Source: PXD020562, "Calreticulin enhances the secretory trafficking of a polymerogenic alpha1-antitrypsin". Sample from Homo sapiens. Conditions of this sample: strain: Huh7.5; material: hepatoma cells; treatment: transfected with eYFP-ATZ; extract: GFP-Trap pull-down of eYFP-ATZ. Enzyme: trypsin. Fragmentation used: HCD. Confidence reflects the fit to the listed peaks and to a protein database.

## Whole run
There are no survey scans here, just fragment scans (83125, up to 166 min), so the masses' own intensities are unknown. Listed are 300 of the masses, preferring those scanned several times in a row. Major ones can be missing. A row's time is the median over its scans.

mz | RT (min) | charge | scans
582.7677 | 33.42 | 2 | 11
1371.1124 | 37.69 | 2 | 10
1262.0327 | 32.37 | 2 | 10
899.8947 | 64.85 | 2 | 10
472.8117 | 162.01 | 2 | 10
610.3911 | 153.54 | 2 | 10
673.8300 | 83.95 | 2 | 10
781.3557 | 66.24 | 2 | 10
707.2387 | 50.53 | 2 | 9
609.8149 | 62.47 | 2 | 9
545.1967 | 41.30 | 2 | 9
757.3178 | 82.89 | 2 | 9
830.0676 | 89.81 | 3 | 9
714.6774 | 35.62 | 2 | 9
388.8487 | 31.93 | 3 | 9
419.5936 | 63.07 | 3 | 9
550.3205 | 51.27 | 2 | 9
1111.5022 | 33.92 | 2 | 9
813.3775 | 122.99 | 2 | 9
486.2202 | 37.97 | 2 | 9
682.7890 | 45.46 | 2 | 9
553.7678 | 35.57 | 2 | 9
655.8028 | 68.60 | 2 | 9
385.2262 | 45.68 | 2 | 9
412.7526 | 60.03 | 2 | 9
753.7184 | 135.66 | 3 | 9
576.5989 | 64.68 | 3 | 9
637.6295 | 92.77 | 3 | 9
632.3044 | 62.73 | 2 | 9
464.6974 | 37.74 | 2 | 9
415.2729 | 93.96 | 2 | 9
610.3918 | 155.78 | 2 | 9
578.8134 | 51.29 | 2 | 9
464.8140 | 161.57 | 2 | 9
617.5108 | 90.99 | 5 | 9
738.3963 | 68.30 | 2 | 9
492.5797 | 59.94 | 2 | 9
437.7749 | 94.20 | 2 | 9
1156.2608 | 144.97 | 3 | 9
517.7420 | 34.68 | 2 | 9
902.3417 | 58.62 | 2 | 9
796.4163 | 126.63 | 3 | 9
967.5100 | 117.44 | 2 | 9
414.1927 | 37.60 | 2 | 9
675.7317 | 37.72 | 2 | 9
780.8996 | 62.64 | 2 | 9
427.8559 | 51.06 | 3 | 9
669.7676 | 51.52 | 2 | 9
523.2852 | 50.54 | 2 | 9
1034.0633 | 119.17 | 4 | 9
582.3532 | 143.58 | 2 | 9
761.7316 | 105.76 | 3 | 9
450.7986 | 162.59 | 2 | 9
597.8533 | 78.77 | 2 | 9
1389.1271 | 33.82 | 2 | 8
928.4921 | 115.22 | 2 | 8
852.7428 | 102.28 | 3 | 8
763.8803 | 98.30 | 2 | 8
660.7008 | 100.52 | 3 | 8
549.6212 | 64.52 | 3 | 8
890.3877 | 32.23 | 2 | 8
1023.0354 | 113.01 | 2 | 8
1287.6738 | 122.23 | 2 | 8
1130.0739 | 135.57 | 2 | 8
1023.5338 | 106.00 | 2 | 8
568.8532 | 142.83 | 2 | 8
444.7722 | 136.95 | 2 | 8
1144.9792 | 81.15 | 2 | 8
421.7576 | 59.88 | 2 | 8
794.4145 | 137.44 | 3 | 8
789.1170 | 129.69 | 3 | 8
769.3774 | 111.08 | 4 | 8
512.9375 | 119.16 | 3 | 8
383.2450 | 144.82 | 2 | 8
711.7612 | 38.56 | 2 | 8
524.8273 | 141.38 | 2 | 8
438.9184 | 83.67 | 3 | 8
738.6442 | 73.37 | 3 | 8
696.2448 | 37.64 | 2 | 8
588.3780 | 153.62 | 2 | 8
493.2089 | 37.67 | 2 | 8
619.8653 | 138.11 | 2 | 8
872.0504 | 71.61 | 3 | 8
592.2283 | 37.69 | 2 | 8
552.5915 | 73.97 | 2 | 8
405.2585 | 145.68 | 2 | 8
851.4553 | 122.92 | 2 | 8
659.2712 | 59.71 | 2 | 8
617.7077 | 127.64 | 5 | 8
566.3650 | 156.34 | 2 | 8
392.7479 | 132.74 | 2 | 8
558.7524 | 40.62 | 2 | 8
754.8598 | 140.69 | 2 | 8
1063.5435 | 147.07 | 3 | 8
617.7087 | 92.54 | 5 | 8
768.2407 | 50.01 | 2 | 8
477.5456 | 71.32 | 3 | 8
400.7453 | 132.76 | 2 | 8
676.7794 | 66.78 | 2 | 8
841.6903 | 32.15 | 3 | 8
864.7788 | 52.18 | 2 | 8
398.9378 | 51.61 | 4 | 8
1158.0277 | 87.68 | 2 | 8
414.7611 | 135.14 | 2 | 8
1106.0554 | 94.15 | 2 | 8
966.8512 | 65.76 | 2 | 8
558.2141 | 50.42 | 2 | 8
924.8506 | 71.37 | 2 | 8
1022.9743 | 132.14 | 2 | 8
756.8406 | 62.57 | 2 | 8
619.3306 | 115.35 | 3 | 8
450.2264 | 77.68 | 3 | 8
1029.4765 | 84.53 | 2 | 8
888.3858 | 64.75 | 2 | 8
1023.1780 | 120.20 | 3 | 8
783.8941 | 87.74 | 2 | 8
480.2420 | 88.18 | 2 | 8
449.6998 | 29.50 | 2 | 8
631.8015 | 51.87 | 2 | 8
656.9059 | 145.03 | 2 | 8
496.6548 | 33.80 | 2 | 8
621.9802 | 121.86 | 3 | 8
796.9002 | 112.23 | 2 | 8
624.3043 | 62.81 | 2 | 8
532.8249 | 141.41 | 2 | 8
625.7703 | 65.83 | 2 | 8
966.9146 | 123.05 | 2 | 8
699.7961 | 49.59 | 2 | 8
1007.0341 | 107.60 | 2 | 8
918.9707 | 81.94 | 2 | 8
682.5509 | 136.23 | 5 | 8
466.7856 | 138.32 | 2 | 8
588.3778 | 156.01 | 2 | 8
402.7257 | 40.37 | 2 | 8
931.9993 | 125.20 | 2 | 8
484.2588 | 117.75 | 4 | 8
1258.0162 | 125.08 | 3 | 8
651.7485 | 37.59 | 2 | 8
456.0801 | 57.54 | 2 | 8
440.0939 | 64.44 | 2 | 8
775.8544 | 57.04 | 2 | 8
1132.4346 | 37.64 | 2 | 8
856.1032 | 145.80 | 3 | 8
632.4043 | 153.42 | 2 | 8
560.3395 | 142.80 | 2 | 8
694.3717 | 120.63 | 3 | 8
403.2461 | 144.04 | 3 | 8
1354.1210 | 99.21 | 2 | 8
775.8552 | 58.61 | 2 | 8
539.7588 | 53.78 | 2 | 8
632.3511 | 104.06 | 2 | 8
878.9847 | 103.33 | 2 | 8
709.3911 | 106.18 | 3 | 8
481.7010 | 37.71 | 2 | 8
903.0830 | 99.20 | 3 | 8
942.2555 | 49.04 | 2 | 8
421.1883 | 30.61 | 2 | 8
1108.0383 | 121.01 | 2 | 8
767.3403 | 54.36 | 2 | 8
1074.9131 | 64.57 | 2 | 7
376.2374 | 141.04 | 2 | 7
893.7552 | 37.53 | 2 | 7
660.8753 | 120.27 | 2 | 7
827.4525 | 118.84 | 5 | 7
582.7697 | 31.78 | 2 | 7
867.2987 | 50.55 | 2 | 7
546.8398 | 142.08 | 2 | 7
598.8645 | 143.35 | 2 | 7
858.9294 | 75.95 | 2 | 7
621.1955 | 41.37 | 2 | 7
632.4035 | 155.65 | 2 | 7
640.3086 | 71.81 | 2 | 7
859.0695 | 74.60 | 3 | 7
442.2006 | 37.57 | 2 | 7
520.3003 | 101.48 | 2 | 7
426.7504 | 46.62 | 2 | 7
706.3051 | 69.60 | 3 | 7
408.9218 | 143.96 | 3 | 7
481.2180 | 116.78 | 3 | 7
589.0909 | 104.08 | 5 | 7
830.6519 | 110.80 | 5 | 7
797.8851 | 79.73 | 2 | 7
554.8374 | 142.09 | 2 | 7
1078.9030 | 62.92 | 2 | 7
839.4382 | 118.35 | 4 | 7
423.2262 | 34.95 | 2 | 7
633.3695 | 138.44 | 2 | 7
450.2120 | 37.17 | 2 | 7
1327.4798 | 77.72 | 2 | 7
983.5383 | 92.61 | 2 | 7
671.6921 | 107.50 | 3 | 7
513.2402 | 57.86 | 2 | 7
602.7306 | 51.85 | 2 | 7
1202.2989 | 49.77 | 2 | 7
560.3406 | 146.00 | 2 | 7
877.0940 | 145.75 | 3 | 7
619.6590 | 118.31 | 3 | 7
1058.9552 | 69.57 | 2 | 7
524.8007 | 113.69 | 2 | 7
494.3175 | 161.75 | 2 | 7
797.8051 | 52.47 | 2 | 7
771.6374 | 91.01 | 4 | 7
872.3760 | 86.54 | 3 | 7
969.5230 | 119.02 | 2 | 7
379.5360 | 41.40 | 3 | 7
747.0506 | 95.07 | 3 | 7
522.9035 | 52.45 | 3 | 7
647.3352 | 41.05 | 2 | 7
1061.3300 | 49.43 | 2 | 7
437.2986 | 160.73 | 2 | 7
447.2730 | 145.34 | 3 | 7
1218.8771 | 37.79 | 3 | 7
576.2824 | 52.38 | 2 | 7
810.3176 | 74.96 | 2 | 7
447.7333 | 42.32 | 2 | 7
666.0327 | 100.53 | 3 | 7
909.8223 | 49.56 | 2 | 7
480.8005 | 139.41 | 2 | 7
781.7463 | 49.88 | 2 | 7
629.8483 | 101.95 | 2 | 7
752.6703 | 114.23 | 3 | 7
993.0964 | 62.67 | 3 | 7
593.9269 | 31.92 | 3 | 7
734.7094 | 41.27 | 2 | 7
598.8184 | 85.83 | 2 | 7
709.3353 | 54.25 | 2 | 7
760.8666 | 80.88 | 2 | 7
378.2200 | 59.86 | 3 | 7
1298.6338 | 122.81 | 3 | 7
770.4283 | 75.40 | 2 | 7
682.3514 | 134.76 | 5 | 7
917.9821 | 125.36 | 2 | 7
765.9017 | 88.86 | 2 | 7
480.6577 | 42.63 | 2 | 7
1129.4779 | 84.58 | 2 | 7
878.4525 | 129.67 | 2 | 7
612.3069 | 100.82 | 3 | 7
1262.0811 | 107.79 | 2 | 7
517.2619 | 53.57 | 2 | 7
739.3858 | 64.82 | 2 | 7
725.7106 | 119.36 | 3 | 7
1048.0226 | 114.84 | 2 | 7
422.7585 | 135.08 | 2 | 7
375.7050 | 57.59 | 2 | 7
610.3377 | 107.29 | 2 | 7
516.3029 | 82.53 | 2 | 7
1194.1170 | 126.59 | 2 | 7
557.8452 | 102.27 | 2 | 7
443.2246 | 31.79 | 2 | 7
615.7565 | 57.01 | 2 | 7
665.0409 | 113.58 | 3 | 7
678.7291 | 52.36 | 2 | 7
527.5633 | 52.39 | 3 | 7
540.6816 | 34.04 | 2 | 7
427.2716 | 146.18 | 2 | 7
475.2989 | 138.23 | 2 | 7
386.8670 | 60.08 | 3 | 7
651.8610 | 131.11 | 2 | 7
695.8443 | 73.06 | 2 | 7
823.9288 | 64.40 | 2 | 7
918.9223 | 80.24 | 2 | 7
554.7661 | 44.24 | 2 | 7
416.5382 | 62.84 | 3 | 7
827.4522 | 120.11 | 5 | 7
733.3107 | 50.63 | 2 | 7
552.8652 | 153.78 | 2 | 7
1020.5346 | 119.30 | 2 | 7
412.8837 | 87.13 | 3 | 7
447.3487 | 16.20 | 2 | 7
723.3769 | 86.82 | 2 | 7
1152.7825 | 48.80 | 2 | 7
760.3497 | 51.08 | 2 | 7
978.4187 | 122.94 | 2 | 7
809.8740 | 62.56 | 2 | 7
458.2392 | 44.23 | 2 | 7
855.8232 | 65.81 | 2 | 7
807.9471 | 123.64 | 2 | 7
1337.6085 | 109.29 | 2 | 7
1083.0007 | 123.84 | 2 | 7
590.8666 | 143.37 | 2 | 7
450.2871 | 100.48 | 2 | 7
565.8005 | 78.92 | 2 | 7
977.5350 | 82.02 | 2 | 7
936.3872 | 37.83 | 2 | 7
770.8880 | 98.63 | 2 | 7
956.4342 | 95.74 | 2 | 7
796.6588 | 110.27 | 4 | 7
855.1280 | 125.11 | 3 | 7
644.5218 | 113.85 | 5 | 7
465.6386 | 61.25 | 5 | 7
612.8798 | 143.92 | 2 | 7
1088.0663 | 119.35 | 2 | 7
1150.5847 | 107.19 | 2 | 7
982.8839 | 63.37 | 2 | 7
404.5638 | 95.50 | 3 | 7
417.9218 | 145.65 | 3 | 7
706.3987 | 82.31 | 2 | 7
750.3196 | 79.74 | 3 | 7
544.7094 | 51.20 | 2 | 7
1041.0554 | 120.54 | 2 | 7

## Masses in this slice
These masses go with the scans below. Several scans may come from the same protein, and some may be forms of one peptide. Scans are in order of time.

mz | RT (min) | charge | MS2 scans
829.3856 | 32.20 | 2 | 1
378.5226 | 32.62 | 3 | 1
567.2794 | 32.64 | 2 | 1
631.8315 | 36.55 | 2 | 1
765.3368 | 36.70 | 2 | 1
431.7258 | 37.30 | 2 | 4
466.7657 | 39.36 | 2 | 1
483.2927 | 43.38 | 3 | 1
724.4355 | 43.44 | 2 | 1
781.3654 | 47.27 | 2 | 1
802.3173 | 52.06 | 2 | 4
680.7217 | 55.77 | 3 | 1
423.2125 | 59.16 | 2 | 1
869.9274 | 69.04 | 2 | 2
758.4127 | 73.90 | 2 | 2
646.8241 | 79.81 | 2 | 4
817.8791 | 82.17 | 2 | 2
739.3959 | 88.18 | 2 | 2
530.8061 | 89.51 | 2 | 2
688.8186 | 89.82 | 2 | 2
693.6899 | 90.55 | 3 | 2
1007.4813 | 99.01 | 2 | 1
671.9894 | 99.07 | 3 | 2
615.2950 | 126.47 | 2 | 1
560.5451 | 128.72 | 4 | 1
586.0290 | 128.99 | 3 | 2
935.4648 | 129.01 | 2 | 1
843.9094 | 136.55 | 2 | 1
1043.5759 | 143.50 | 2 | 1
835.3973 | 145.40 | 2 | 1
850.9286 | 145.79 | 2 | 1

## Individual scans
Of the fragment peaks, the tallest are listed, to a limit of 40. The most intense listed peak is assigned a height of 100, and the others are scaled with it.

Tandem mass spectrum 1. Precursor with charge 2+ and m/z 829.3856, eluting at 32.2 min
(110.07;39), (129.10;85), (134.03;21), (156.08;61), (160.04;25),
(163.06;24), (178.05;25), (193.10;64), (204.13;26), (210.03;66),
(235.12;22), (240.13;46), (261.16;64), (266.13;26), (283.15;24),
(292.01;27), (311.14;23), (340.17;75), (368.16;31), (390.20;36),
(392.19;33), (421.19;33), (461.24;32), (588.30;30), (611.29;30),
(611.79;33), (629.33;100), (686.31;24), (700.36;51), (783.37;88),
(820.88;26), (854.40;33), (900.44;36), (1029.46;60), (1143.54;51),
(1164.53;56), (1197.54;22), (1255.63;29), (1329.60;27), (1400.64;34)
Best hit: KEAGEGGEAEAPAAEGGK
Reliability: confident
Also possible: nothing close
Protein: Myristoylated alanine-rich C-kinase substrate (MARCKS, P29966)
Annotated peaks:
129.10  y1-H2O+
204.13  y2+
240.13  b2-H2O+
261.16  y3+
390.20  y4+
461.24  y5+
629.33  y7+
700.36  y8+
820.88  parent-NH3++
900.44  y10+
1029.46  b11+
1143.54  y13+
1197.54  b13+
1329.60  y15+
1400.64  y16+

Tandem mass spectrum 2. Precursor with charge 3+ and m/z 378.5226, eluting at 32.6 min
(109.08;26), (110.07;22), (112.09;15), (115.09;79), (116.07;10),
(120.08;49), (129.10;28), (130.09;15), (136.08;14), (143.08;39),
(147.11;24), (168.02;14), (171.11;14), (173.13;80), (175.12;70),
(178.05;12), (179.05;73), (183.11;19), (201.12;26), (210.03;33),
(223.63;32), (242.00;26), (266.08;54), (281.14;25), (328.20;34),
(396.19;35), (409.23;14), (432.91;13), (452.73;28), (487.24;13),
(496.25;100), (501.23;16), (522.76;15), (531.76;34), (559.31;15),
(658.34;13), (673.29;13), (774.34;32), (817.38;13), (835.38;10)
Best hit: AASLTEDRDR
Reliability: confident
Also possible: nothing close
Protein: Eukaryotic translation initiation factor 4 gamma 1 (EIF4G1, Q04637)
Annotated peaks:
112.09  Imm-R-NH3
115.09  a2+
143.08  b2+
173.13  internal SL-CO
175.12  y1+
183.11  internal SL-H2O
201.12  internal SL
223.63  y3++
281.14  y4++
396.19  y6++
452.73  y7++
487.24  y8-H2O++
496.25  y8++
522.76  y9-H2O++
531.76  y9++
673.29  y5-NH3+
774.34  y6-NH3+

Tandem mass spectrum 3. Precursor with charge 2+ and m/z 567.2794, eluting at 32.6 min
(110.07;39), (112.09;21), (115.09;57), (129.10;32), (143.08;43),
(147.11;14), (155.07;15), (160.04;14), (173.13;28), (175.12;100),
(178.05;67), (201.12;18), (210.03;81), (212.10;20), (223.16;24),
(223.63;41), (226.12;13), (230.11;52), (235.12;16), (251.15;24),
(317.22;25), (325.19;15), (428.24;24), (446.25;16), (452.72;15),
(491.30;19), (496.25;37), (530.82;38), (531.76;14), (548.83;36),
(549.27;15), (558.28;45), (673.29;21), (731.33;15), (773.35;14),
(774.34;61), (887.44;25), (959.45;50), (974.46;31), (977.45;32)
Same neutral mass as scan 2, at another charge and at about the same time. Shared peaks include scan 2's b2+, y1+, y7++, y8++ and y9++.
Best hit: AASLTEDRDR
Reliability: confident
Also possible: nothing close
Protein: Eukaryotic translation initiation factor 4 gamma 1 (EIF4G1, Q04637)
Annotated peaks:
112.09  Imm-R-NH3
115.09  a2+
143.08  b2+
173.13  internal SL-CO
175.12  y1+
201.12  internal SL
212.10  b3-H2O+
230.11  b3+
325.19  b4-H2O+
428.24  y3-H2O+
446.25  y3+
452.72  y7++
496.25  y8++
531.76  y9++
558.28  parent-H2O++
673.29  y5-NH3+
773.35  y6-H2O+
774.34  y6-NH3+
959.45  b9+
974.46  y8-NH3+

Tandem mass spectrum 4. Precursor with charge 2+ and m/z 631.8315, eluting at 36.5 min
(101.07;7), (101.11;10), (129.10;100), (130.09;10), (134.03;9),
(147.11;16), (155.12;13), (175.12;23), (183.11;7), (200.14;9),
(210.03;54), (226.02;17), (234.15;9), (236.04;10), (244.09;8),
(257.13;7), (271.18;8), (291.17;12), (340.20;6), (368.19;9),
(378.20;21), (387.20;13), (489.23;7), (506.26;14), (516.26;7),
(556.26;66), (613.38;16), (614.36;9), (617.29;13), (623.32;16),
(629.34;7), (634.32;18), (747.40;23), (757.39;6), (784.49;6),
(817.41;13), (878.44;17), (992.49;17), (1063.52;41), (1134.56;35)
Best hit: KAANMLQQSGSK
Reliability: confident
Also possible: nothing close
Protein: ATP-dependent DNA helicase Q1 (RECQL, P46063)
Annotated peaks:
101.07  Imm-Q
101.11  a1+
129.10  y1-H2O+
130.09  y1-NH3+
147.11  y1+
183.11  b2-NH3+
200.14  b2+
234.15  y2+
257.13  internal QQ
271.18  b3+
291.17  y3+
368.19  b4-NH3+
378.20  y4+
489.23  y5-NH3+
506.26  y5+
516.26  b5+
617.29  y6-NH3+
623.32  parent-NH3++
634.32  y6+
747.40  y7+
878.44  y8+
992.49  y9+
1063.52  y10+
1134.56  y11+

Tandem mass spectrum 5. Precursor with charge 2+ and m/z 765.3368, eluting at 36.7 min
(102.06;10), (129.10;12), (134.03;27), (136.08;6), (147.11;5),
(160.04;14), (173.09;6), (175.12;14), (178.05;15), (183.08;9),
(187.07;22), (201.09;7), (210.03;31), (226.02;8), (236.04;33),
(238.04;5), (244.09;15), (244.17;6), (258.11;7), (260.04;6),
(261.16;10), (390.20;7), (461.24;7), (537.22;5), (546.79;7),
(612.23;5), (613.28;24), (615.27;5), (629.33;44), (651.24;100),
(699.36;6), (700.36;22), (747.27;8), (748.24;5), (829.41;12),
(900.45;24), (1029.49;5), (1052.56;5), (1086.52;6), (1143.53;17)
Against scan 1, this peptide measures about 128.10 Da lighter. Shared peaks include that scan's y3+, y4+, y5+, y7+, y8+, y10+ and y13+.
Best hit: EAGEGGEAEAPAAEGGK
Reliability: confident
Also possible: nothing close
Protein: Myristoylated alanine-rich C-kinase substrate (MARCKS, P29966)
Annotated peaks:
102.06  a1+
129.10  y1-H2O+
147.11  y1+
173.09  a2+
183.08  b2-H2O+
201.09  b2+
244.09  internal GEG
258.11  b3+
261.16  y3+
390.20  y4+
461.24  y5+
612.23  b7-H2O+
629.33  y7+
700.36  y8+
829.41  y9+
900.45  y10+
1029.49  y11+
1086.52  y12+
1143.53  y13+

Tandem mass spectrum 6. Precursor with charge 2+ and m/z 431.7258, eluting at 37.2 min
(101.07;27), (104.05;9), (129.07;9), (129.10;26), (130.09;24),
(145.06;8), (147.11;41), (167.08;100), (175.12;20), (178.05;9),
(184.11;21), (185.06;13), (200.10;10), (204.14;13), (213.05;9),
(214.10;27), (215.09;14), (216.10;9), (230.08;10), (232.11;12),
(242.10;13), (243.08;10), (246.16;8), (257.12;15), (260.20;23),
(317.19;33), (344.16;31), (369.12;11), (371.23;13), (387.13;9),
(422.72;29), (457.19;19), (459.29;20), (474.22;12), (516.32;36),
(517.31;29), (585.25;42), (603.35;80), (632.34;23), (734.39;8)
Best hit: QMSGAQIK
Reliability: confident
Also possible: nothing close
Protein: Poly(rC)-binding protein 1 (PCBP1, Q15365) (or a close relative)
Annotated peaks:
101.07  a1+
104.05  Imm-M
129.07  internal GA
129.10  y1-H2O+
130.09  y1-NH3+
145.06  internal SG
147.11  y1+
200.10  internal AQ
216.10  internal SGA
232.11  a2+
242.10  b2-H2O+
243.08  b2-NH3+
257.12  internal GAQ
260.20  y2+
344.16  internal SGAQ
371.23  y3-NH3+
387.13  b4-NH3+
422.72  parent-H2O++
457.19  b5-H2O+
459.29  y4+
516.32  y5+
585.25  b6-H2O+
603.35  y6+
734.39  y7+

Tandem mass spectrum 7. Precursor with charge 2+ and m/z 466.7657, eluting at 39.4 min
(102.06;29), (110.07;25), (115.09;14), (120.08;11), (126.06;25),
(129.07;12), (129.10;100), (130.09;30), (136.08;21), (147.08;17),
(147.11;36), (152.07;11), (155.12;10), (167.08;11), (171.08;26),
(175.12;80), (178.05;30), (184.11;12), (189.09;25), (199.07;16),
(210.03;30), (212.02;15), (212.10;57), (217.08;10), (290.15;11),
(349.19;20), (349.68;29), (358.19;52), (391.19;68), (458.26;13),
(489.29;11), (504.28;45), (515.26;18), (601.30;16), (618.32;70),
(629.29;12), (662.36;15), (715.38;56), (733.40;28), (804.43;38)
Best hit: KAAALEAMK
Reliability: confident
Also possible: nothing close
Protein: Stress-induced-phosphoprotein 1 (STIP1, P31948)
Annotated peaks:
102.06  Imm-E
129.10  y1-H2O+
130.09  y1-NH3+
147.11  y1+
349.19  y3+
358.19  y7-H2O++
458.26  parent-NH3++
662.36  y6+
715.38  y7-H2O+
733.40  y7+
804.43  y8+

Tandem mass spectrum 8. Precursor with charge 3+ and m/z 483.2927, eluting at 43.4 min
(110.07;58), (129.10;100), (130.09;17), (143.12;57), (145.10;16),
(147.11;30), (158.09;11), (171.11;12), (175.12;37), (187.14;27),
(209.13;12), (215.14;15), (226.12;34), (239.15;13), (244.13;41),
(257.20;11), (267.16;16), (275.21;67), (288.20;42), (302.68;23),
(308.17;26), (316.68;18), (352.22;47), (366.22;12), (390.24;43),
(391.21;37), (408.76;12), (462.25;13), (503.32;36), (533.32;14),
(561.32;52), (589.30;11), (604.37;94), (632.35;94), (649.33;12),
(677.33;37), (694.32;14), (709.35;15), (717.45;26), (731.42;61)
Best hit: KLFVQDLTTRVK
Reliability: probable
Also possible: nothing close
Protein: Kinesin heavy chain isoform 5C (KIF5C, O60282)
Annotated peaks:
129.10  y1-H2O+
130.09  y1-NH3+
147.11  y1+
366.22  b6++
503.32  y4+
604.37  y5+
717.45  y6+
731.42  b6+

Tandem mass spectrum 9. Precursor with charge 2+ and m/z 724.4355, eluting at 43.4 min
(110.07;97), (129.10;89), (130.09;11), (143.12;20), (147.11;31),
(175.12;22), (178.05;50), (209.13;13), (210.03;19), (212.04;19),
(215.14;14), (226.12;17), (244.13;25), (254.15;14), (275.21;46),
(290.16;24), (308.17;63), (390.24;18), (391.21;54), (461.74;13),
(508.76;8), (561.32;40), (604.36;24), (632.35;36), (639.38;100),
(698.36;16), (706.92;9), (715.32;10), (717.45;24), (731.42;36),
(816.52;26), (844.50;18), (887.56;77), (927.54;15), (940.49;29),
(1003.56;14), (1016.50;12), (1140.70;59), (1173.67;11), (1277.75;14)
The same neutral mass as scan 8, in a different charge state and at about the same time. The peaks in common include that scan's b6+, y1+ and y6+.
Best hit: KLFVQDLTTRVK
Reliability: probable
Also possible: nothing close
Protein: Kinesin heavy chain isoform 5C (KIF5C, O60282)
Annotated peaks:
129.10  y1-H2O+
130.09  y1-NH3+
147.11  y1+
717.45  y6+
731.42  b6+
844.50  b7+
927.54  b8-H2O+

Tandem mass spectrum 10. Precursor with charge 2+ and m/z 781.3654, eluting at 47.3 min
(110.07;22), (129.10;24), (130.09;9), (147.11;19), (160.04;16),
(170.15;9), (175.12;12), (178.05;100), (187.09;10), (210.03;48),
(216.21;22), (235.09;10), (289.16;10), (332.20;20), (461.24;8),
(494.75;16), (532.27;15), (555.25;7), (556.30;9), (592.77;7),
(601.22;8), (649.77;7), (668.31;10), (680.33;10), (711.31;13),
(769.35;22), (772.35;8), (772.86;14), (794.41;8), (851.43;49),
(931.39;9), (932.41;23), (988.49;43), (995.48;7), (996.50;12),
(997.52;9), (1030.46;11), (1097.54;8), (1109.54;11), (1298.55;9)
Best hit: DSSGNLHGYVAEGGAK
Reliability: confident
Also possible: nothing close
Protein: Aldehyde dehydrogenase family 16 member A1 (ALDH16A1, Q8IZ83)
Annotated peaks:
110.07  Imm-H
129.10  y1-H2O+
130.09  y1-NH3+
147.11  y1+
332.20  y4+
461.24  y5+
494.75  y10++
532.27  y6+
680.33  y14++
711.31  b7+
772.35  parent-H2O++
772.86  parent-NH3++
794.41  y8+
851.43  y9+
931.39  b9+
988.49  y10+
1030.46  b10+

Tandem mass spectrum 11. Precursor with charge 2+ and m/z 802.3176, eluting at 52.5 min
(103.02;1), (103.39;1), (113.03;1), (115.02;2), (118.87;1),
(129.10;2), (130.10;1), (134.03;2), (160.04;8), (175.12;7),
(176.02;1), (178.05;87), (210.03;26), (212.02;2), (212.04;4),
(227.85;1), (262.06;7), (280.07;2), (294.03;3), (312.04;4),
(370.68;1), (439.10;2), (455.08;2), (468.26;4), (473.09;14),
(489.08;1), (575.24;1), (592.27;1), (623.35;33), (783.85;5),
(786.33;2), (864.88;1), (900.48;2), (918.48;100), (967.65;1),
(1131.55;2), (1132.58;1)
Best hit: not identified

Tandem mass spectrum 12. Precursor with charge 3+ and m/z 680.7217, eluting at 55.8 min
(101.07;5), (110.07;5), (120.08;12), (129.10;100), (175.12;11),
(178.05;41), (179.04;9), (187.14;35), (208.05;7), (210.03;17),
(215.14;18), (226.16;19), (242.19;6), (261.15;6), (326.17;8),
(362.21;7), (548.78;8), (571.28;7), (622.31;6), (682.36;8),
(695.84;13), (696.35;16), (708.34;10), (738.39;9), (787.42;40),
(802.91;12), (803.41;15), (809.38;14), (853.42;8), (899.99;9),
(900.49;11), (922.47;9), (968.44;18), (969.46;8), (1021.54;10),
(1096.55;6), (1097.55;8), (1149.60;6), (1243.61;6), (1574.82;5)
Best hit: LKPKPIDVQVITHHMQR
Reliability: confident
Also possible: nothing close
Protein: Actin-related protein 3 (ACTR3, P61158)
Annotated peaks:
101.07  Imm-Q
110.07  Imm-H
175.12  y1+
242.19  b2+
326.17  internal PID
571.28  y4+
682.36  y11++
708.34  y5+
787.42  y13++
809.38  y6+
899.99  y15++
900.49  y15++ 13C
922.47  y7+
1021.54  y8+
1149.60  y9+

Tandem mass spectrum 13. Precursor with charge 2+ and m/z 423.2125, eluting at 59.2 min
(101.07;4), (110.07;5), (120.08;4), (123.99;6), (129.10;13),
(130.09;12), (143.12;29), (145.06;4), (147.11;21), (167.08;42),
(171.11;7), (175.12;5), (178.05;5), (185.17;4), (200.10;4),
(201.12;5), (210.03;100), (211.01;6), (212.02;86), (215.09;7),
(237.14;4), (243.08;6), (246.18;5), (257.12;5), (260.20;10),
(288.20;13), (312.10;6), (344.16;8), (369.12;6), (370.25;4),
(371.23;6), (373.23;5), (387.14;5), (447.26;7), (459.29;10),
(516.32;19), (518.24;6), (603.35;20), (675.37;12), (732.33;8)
Compared with scan 6, the neutral mass is about 17.03 Da lighter. Recurring here: that scan's y1+, y2+, y4+, y5+ and y6+.
Best hit: (-17.03)-QMSGAQIK
Reliability: confident
Also possible: nothing close
Protein: Poly(rC)-binding protein 1 (PCBP1, Q15365) (or a close relative)
Annotated peaks:
101.07  Imm-Q
129.10  y1-H2O+
130.09  y1-NH3+
147.11  y1+
215.09  a2+
243.08  b2+
257.12  internal GAQ
260.20  y2+
312.10  b3-H2O+
344.16  internal SGAQ
369.12  b4-H2O+
370.25  y3-H2O+
371.23  y3-NH3+
387.14  b4+
459.29  y4+
516.32  y5+
603.35  y6+

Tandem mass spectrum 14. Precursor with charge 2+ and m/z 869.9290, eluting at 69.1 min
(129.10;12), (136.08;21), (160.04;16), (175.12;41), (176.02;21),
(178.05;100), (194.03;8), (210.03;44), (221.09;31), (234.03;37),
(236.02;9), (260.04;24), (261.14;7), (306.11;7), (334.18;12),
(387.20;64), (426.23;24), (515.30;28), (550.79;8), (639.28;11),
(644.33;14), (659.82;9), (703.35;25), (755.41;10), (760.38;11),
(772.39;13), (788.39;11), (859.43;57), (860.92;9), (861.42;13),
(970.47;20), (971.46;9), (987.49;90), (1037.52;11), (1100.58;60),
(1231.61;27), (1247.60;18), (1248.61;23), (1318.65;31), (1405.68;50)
Best hit: YGISSMIQSQEKPDR
Reliability: confident
Also possible: nothing close
Protein: Aspartate--tRNA ligase, cytoplasmic (DARS1, P14868)
Annotated peaks:
136.08  Imm-Y
175.12  y1+
221.09  b2+
306.11  internal SSM
334.18  b3+
387.20  y3+
515.30  y4+
550.79  y9++
639.28  b6+
644.33  y5+
659.82  y11++
703.35  y12++
772.39  y6+
788.39  y14++
859.43  y7+
860.92  parent-H2O++
861.42  parent-NH3++
970.47  y8-NH3+
987.49  y8+
1100.58  y9+
1231.61  y10+
1318.65  y11+
1405.68  y12+

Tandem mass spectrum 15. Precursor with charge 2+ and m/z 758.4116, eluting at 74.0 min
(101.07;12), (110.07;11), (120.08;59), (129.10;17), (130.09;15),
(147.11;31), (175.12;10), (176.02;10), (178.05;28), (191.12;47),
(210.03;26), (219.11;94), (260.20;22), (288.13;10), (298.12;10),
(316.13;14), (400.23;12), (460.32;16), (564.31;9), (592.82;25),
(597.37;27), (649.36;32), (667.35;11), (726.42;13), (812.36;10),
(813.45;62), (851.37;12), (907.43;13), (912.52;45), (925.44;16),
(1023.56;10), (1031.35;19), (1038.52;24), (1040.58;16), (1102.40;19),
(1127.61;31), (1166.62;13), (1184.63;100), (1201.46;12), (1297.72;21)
Best hit: FAIGSQVSEHSIIK
Reliability: confident
Also possible: nothing close
Protein: DNA replication licensing factor MCM5 (MCM5, P33992)
Annotated peaks:
101.07  Imm-Q
110.07  Imm-H
120.08  Imm-F
129.10  y1-H2O+
130.09  y1-NH3+
147.11  y1+
191.12  a2+
219.11  b2+
260.20  y2+
460.32  y4+
564.31  y10++
592.82  y11++
597.37  y5+
649.36  y12++
726.42  y6+
813.45  y7+
912.52  y8+
1023.56  y9-NH3+
1040.58  y9+
1127.61  y10+
1166.62  y11-H2O+
1184.63  y11+
1297.72  y12+

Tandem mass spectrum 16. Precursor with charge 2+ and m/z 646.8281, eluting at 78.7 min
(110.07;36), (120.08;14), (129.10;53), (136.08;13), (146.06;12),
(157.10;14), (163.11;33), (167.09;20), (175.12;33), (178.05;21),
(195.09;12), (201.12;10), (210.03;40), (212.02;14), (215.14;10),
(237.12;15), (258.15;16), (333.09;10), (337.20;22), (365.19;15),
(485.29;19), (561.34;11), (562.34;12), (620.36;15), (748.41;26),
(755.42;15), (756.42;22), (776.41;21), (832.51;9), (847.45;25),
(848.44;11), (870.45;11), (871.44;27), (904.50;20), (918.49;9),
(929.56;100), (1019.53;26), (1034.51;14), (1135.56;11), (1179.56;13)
Best hit: IC(+57.02)DGVQFGAGIR
Reliability: probable
Also possible: nothing close
Protein: Sorting and assembly machinery component 50 homolog (SAMM50, Q9Y512)
Annotated peaks:
120.08  Imm-F
175.12  y1+
620.36  y6+
748.41  y7+
904.50  y9+
1019.53  y10+
1179.56  y11+

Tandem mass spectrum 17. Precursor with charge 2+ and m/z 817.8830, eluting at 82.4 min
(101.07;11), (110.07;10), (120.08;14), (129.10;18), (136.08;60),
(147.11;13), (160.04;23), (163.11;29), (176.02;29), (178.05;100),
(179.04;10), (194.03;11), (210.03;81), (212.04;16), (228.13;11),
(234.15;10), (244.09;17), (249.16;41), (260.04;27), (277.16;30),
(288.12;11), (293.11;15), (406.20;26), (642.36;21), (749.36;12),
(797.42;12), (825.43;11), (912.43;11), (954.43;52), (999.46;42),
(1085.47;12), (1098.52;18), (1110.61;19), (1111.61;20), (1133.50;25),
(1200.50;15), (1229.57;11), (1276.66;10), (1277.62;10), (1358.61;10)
Best hit: LYEMVSYC(+57.02)QNISK
Reliability: confident
Also possible: nothing close
Protein: ATP-dependent DNA helicase Q1 (RECQL, P46063)
Annotated peaks:
101.07  Imm-Q
129.10  y1-H2O+
136.08  Imm-Y
147.11  y1+
234.15  y2+
249.16  a2+
277.16  b2+
406.20  b3+
749.36  y6+
912.43  y7+
999.46  y8+
1098.52  y9+
1229.57  y10+
1358.61  y11+

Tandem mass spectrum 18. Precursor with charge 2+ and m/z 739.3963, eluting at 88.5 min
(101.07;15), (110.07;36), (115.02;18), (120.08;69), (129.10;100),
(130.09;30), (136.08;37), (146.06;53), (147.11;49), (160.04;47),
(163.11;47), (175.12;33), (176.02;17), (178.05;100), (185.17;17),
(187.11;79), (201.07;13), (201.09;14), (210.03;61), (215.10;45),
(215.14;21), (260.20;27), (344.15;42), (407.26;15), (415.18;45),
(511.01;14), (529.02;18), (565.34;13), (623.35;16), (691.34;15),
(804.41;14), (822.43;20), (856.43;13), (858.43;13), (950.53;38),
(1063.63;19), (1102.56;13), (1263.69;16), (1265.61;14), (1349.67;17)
Best hit: DVEALKQEASFLK
Reliability: confident
Also possible: nothing close
Protein: Conserved oligomeric Golgi complex subunit 7 (COG7, P83436)
Annotated peaks:
101.07  Imm-Q
120.08  Imm-F
129.10  y1-H2O+
130.09  y1-NH3+
147.11  y1+
187.11  a2+
201.09  internal EA
215.10  b2+
260.20  y2+
344.15  b3+
407.26  y3+
415.18  b4+
565.34  y5+
623.35  y11-H2O++
822.43  y7+
950.53  y8+
1063.63  y9+
1263.69  y11+

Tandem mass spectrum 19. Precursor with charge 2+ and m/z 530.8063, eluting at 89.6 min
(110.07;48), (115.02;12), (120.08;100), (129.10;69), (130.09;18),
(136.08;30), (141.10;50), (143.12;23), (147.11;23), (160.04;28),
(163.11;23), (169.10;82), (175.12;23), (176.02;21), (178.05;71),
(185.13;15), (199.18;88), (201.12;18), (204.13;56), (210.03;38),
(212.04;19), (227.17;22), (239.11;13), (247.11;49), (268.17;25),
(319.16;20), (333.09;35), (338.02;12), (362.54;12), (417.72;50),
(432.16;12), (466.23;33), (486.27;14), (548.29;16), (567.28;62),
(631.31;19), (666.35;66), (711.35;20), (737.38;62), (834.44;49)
Best hit: LLPAVTFDGK
Reliability: confident
Also possible: nothing close
Protein: UDP-N-acetylhexosamine pyrophosphorylase-like protein 1 (UAP1L1, Q3KQV9)
Annotated peaks:
120.08  Imm-F
129.10  y1-H2O+
130.09  y1-NH3+
141.10  internal PA-CO
147.11  y1+
169.10  internal PA
199.18  a2+
201.12  internal VT
204.13  y2+
227.17  b2+
268.17  internal PAV
319.16  y3+
417.72  y8++
466.23  y4+
567.28  y5+
631.31  internal PAVTFD
666.35  y6+
737.38  y7+
834.44  y8+

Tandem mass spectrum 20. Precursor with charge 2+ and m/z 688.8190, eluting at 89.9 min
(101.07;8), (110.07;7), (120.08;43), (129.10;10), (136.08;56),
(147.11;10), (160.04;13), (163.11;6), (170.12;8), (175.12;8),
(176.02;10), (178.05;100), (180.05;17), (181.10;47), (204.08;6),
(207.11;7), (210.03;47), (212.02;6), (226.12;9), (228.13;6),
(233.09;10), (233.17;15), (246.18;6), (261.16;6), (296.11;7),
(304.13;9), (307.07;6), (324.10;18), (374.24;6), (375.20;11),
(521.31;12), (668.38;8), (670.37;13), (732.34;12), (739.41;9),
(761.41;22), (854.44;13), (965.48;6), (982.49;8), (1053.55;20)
Best hit: YC(+57.02)AQDAFFQVK
Reliability: confident
Also possible: nothing close
Protein: Delta(3,5)-Delta(2,4)-dienoyl-CoA isomerase, mitochondrial (ECH1, Q13011)
Annotated peaks:
101.07  Imm-Q
120.08  Imm-F
129.10  y1-H2O+
136.08  Imm-Y
147.11  y1+
246.18  y2+
296.11  a2+
324.10  b2+
374.24  y3+
375.20  internal FQV
521.31  y4+
668.38  y5+
739.41  y6+
854.44  y7+
965.48  y8-NH3+
1053.55  y9+

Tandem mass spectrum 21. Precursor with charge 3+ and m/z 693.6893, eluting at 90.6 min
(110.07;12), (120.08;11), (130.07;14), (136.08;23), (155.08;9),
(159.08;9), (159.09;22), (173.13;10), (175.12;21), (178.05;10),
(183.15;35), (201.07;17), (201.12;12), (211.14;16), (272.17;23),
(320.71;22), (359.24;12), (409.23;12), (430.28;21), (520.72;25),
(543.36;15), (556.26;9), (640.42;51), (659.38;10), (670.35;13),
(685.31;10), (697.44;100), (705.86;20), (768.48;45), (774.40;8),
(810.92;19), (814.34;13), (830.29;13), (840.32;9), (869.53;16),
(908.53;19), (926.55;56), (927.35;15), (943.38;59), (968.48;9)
Best hit: ISMSHEEEPLGTAGPLALAR
Reliability: confident
Also possible: nothing close
Protein: Mannose-1-phosphate guanylyltransferase catalytic subunit beta (GMPPB, Q9Y5P6)
Annotated peaks:
110.07  Imm-H
155.08  internal GP
159.08  internal GT
173.13  a2+
175.12  y1+
183.15  internal PL-CO
201.12  b2+
211.14  internal PL
320.71  y6++
359.24  y3+
430.28  y4+
520.72  b9++
543.36  y5+
556.26  b5+
640.42  y6+
685.31  b6+
697.44  y7+
768.48  y8+
814.34  b7+
869.53  y9+
908.53  y10-H2O+
926.55  y10+
943.38  b8+

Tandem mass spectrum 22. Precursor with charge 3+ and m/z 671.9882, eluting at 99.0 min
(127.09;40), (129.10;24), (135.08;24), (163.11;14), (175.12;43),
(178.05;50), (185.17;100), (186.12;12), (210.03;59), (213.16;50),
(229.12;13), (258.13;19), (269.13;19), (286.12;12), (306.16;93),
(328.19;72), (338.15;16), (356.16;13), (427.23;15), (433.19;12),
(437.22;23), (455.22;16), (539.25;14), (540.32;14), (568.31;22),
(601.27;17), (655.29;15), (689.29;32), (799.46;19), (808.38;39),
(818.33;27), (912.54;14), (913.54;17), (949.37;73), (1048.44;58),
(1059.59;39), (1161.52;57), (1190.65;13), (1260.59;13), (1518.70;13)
Best hit: VLDAPGGGSVLVMEHMDMR
Reliability: confident
Also possible: nothing close
Protein: Ketosamine-3-kinase (FN3KRP, Q9HA64)
Annotated peaks:
175.12  y1+
185.17  a2+
213.16  b2+
229.12  internal LD
269.13  internal PGGG
306.16  y2+
328.19  b3+
356.16  internal PGGGS
455.22  internal PGGGSV
601.27  y17+++
689.29  y5+
808.38  y15++
818.33  y6+
949.37  y7+
1048.44  y8+
1161.52  y9+
1260.59  y10+
1518.70  y14+

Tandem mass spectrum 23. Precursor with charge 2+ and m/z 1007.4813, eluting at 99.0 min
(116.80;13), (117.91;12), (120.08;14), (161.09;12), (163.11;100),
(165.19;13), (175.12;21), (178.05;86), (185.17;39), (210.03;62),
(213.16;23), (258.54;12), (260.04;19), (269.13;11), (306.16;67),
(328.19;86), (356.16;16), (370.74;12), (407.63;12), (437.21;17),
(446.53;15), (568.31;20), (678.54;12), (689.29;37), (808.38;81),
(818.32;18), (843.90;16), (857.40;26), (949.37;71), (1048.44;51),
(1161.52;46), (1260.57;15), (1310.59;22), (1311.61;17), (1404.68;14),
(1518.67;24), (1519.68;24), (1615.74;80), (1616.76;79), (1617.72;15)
Same neutral mass as scan 22, in a different charge state and at about the same time. Recurring here: that scan's y5+, y6+, y7+, y8+, y9+, y10+, y14+ and y15++.
Best hit: VLDAPGGGSVLVMEHMDMR
Reliability: confident
Also possible: nothing close
Protein: Ketosamine-3-kinase (FN3KRP, Q9HA64)
Annotated peaks:
175.12  y1+
185.17  a2+
213.16  b2+
269.13  internal PGGG
306.16  y2+
328.19  b3+
356.16  internal PGGGS
689.29  y5+
808.38  y15++
818.32  y6+
843.90  y16++
949.37  y7+
1048.44  y8+
1161.52  y9+
1260.57  y10+
1518.67  y14+
1519.68  y14+ 13C
1615.74  y15+

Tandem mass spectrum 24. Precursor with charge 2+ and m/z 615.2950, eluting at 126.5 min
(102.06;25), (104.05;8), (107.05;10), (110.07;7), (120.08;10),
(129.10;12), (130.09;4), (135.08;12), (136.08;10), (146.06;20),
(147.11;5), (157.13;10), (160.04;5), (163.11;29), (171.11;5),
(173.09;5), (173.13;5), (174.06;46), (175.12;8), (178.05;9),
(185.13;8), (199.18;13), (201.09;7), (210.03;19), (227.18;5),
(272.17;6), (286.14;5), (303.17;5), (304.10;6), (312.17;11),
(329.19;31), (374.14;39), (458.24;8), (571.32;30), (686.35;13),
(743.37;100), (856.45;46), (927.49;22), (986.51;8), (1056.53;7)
Best hit: (+42.01)-MEALGDLEGPR
Reliability: confident
Also possible: nothing close
Protein: MFS-type transporter SLC18B1 (SLC18B1, Q6NT16)
Annotated peaks:
102.06  Imm-E
104.05  Imm-M
146.06  a1+
157.13  internal AL-CO
171.11  internal LG
173.09  internal EA-CO
174.06  b1+
175.12  y1+
185.13  internal AL
201.09  internal EA
272.17  y2+
286.14  internal LGD
312.17  y3-NH3+
329.19  y3+
374.14  b3+
458.24  y4+
571.32  y5+
686.35  y6+
743.37  y7+
856.45  y8+
927.49  y9+
1056.53  y10+

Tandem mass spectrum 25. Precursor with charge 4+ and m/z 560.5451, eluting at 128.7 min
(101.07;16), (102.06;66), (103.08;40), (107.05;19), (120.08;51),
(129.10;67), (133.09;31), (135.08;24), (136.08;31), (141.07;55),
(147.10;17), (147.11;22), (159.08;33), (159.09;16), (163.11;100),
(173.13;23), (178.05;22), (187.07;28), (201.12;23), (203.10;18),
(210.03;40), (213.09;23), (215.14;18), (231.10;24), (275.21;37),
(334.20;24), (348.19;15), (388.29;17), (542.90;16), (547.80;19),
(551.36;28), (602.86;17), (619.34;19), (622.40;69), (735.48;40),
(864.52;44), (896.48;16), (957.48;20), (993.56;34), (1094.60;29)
Best hit: TDLEMQIEGLNEELAYLKK selected as M+2
Reliability: probable
Also possible: nothing close
Protein: Keratin, type I cytoskeletal 15 (KRT15, P19012) (or a close relative), a common contaminant
Annotated peaks:
101.07  Imm-Q
102.06  Imm-E
129.10  y1-H2O+
136.08  Imm-Y
147.11  y1+
275.21  y2+
348.19  internal LAY
388.29  y3+
551.36  y4+
622.40  y5+
735.48  y6+
864.52  y7+
993.56  y8+

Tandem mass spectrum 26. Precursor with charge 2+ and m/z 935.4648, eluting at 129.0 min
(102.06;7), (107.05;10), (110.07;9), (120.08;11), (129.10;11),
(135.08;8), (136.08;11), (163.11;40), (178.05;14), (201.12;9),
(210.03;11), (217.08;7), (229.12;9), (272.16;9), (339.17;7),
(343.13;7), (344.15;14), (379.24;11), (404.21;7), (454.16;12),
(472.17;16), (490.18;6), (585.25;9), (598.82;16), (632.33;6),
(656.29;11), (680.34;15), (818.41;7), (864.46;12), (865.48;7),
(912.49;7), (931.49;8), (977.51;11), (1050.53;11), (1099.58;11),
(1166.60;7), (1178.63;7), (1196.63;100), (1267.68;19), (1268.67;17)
Best hit: ESDTGLAPPALWDLAADK
Reliability: confident
Also possible: nothing close
Protein: 26S proteasome regulatory subunit 7 (PSMC2, P35998)
Annotated peaks:
102.06  a1+
129.10  y1-H2O+
201.12  internal DL-CO
217.08  b2+
229.12  internal DL
272.16  internal TGL
379.24  internal LAPP
404.21  y4+
472.17  b5-H2O+
490.18  b5+
585.25  b6-H2O+
598.82  y11++
632.33  y6+
656.29  b7-H2O+
680.34  internal PPALWD
818.41  y7+
931.49  y8+
1099.58  y10+
1178.63  y11-H2O+
1196.63  y11+
1267.68  y12+

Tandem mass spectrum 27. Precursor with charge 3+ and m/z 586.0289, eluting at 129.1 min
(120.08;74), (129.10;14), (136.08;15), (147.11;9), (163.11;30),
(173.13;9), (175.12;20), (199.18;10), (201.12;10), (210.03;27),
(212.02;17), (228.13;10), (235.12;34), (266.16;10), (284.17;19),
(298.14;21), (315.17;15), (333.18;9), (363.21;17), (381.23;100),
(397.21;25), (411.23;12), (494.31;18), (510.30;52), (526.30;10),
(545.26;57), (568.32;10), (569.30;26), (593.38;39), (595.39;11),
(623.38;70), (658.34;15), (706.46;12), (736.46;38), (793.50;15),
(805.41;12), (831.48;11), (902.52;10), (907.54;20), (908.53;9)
Best hit: IPAEVLILNSIVLPHK
Reliability: confident
Also possible: nothing close
Protein: Mannose-1-phosphate guanylyltransferase regulatory subunit alpha (GMPPA, Q96IJ6)
Annotated peaks:
129.10  y1-H2O+
147.11  y1+
173.13  internal SI-CO
201.12  internal SI
228.13  internal LN
235.12  internal PH
266.16  y2-H2O+
284.17  y2+
298.14  internal PAE
315.17  internal LNS
363.21  y3-H2O+
381.23  y3+
397.21  internal PAEV
411.23  b4+
494.31  y4+
510.30  b5+
593.38  y5+
595.39  a6+
623.38  b6+
706.46  y6+
736.46  b7+
793.50  y7+
907.54  y8+
Apparently also in the isolation window: YLGNATAIFFLPDEGK, charge 3, m/z 585.97; its peaks: y3+ 333.18, y5+ 545.26, y6+ 658.34, y7+ 805.41

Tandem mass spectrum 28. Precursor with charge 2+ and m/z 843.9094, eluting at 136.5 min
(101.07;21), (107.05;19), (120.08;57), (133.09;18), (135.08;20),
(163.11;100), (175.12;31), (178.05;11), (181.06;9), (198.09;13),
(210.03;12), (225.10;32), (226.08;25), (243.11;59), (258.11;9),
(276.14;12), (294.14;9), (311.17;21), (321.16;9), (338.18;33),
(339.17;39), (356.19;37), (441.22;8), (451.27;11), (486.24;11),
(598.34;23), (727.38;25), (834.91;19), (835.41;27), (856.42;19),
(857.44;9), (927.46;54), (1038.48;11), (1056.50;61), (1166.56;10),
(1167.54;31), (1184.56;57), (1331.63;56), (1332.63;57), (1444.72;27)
Best hit: QNLFQEAEEFLYR
Reliability: confident
Also possible: nothing close
Protein: Proteasome activator complex subunit 2 (PSME2, Q9UL46)
Annotated peaks:
101.07  a1+
120.08  Imm-F
175.12  y1+
225.10  b2-H2O+
226.08  b2-NH3+
243.11  b2+
258.11  internal QE
276.14  internal FQ
321.16  y2-NH3+
338.18  y2+
339.17  b3-NH3+
356.19  b3+
451.27  y3+
486.24  b4-NH3+
598.34  y4+
727.38  y5+
834.91  parent-H2O++
835.41  parent-H2O++ 13C
856.42  y6+
927.46  y7+
1038.48  y8-H2O+
1056.50  y8+
1167.54  y9-NH3+
1184.56  y9+
1331.63  y10+
1332.63  y10+ 13C
1444.72  y11+

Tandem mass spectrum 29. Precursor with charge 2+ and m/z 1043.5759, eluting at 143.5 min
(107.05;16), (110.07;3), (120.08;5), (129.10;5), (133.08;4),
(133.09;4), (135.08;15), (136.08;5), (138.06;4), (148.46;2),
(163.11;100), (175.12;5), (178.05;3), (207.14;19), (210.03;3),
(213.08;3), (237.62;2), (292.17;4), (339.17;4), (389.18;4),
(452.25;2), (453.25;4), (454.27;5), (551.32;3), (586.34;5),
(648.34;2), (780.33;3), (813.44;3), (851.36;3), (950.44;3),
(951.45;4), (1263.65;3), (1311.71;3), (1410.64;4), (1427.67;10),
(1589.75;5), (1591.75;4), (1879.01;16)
Best hit: none found

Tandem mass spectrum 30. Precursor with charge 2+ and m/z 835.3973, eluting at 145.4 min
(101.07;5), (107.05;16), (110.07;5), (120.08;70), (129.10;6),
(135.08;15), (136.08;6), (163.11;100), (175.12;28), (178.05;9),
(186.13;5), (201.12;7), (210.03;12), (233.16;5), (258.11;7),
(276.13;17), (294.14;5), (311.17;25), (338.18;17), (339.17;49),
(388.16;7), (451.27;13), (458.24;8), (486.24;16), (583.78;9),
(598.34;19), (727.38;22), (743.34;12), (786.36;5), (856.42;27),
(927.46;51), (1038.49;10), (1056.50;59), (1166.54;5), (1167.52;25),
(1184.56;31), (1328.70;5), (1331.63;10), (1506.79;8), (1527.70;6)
Compared with scan 28, the neutral mass is about 17.02 Da lighter. The peaks in common include that scan's y3+, y4+, y5+, y6+, y7+, y8+, y9+ and y10+. Moved by the same mass: that scan's b3+ to 339.17.
Best hit: (-17.03)-QNLFQEAEEFLYR
Reliability: confident
Also possible: nothing close
Protein: Proteasome activator complex subunit 2 (PSME2, Q9UL46)
Annotated peaks:
101.07  Imm-Q
120.08  Imm-F
136.08  Imm-Y
175.12  y1+
258.11  internal QE
276.13  internal FQ
311.17  a3+
338.18  y2+
339.17  b3+
451.27  y3+
458.24  a4+
486.24  b4+
583.78  y9-H2O++
598.34  y4+
727.38  y5+
743.34  b6+
856.42  y6+
927.46  y7+
1038.49  y8-H2O+
1056.50  y8+
1166.54  y9-H2O+
1184.56  y9+
1331.63  y10+

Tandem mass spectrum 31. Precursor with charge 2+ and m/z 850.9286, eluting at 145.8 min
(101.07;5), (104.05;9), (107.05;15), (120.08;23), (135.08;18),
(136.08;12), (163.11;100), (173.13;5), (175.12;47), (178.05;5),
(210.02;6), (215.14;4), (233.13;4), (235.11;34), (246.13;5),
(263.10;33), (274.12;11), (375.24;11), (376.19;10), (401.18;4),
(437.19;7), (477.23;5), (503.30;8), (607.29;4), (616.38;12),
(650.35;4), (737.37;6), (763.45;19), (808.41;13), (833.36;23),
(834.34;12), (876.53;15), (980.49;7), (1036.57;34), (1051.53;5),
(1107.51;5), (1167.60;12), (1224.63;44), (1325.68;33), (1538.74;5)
Best hit: DFLTGMC(+57.02)LFLQSLR
Reliability: confident
Also possible: nothing close
Protein: Mannose-1-phosphate guanylyltransferase catalytic subunit beta (GMPPB, Q9Y5P6)
Annotated peaks:
101.07  Imm-Q
104.05  Imm-M
120.08  Imm-F
175.12  y1+
215.14  internal LT
235.11  a2+
246.13  internal C(+57.02)L-CO
263.10  b2+
274.12  internal C(+57.02)L
375.24  y3+
376.19  b3+
477.23  b4+
503.30  y4+
616.38  y5+
763.45  y6+
876.53  y7+
1036.57  y8+
1167.60  y9+
1224.63  y10+
1325.68  y11+

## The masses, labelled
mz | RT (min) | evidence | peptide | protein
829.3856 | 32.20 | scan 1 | KEAGEGGEAEAPAAEGGK | MARCKS
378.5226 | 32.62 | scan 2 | AASLTEDRDR | EIF4G1
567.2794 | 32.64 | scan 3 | AASLTEDRDR | EIF4G1
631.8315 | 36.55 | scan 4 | KAANMLQQSGSK | RECQL
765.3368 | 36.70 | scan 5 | EAGEGGEAEAPAAEGGK | MARCKS
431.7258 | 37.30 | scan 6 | QMSGAQIK | PCBP1 (or a close relative)
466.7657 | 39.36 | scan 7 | KAAALEAMK | STIP1
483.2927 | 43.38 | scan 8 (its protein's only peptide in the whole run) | KLFVQDLTTRVK | KIF5C (rests on one peptide)
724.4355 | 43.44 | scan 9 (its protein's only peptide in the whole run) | KLFVQDLTTRVK | KIF5C (rests on one peptide)
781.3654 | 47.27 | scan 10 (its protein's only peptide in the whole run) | DSSGNLHGYVAEGGAK | ALDH16A1 (rests on one peptide)
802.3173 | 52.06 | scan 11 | unlabelled | -
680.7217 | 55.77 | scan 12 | LKPKPIDVQVITHHMQR | ACTR3
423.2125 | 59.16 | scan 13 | (-17.03)-QMSGAQIK | PCBP1 (or a close relative)
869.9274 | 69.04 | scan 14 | YGISSMIQSQEKPDR | DARS1
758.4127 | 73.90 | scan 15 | FAIGSQVSEHSIIK | MCM5
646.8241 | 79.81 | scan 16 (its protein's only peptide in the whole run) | IC(+57.02)DGVQFGAGIR | SAMM50 (rests on one peptide)
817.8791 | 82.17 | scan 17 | LYEMVSYC(+57.02)QNISK | RECQL
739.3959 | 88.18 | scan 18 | DVEALKQEASFLK | COG7
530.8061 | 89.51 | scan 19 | LLPAVTFDGK | UAP1L1
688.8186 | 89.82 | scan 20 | YC(+57.02)AQDAFFQVK | ECH1
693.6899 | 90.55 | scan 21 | ISMSHEEEPLGTAGPLALAR | GMPPB
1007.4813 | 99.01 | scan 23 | VLDAPGGGSVLVMEHMDMR | FN3KRP
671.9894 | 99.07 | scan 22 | VLDAPGGGSVLVMEHMDMR | FN3KRP
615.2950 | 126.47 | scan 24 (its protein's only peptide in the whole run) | (+42.01)-MEALGDLEGPR | SLC18B1 (rests on one peptide)
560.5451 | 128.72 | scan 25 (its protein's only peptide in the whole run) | TDLEMQIEGLNEELAYLKK selected as M+2 | KRT15 (or a close relative), a contaminant (rests on one peptide)
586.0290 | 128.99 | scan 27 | IPAEVLILNSIVLPHK | GMPPA
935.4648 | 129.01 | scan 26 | ESDTGLAPPALWDLAADK | PSMC2
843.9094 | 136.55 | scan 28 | QNLFQEAEEFLYR | PSME2
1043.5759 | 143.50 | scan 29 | unlabelled | -
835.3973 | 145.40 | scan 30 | (-17.03)-QNLFQEAEEFLYR | PSME2
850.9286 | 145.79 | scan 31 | DFLTGMC(+57.02)LFLQSLR | GMPPB

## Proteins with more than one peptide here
- Scans 1 and 5: 2 peptides of Myristoylated alanine-rich C-kinase substrate (MARCKS, P29966). These scans cover residues 176-193 of its 332 residues.
- Scans 4 and 17: 2 peptides of ATP-dependent DNA helicase Q1 (RECQL, P46063). These scans cover residues 440-452 and 626-637 of its 649 residues.
- Scans 21 and 31: 2 peptides of Mannose-1-phosphate guanylyltransferase catalytic subunit beta (GMPPB, Q9Y5P6). These scans cover residues 75-94 and 224-237 of its 360 residues.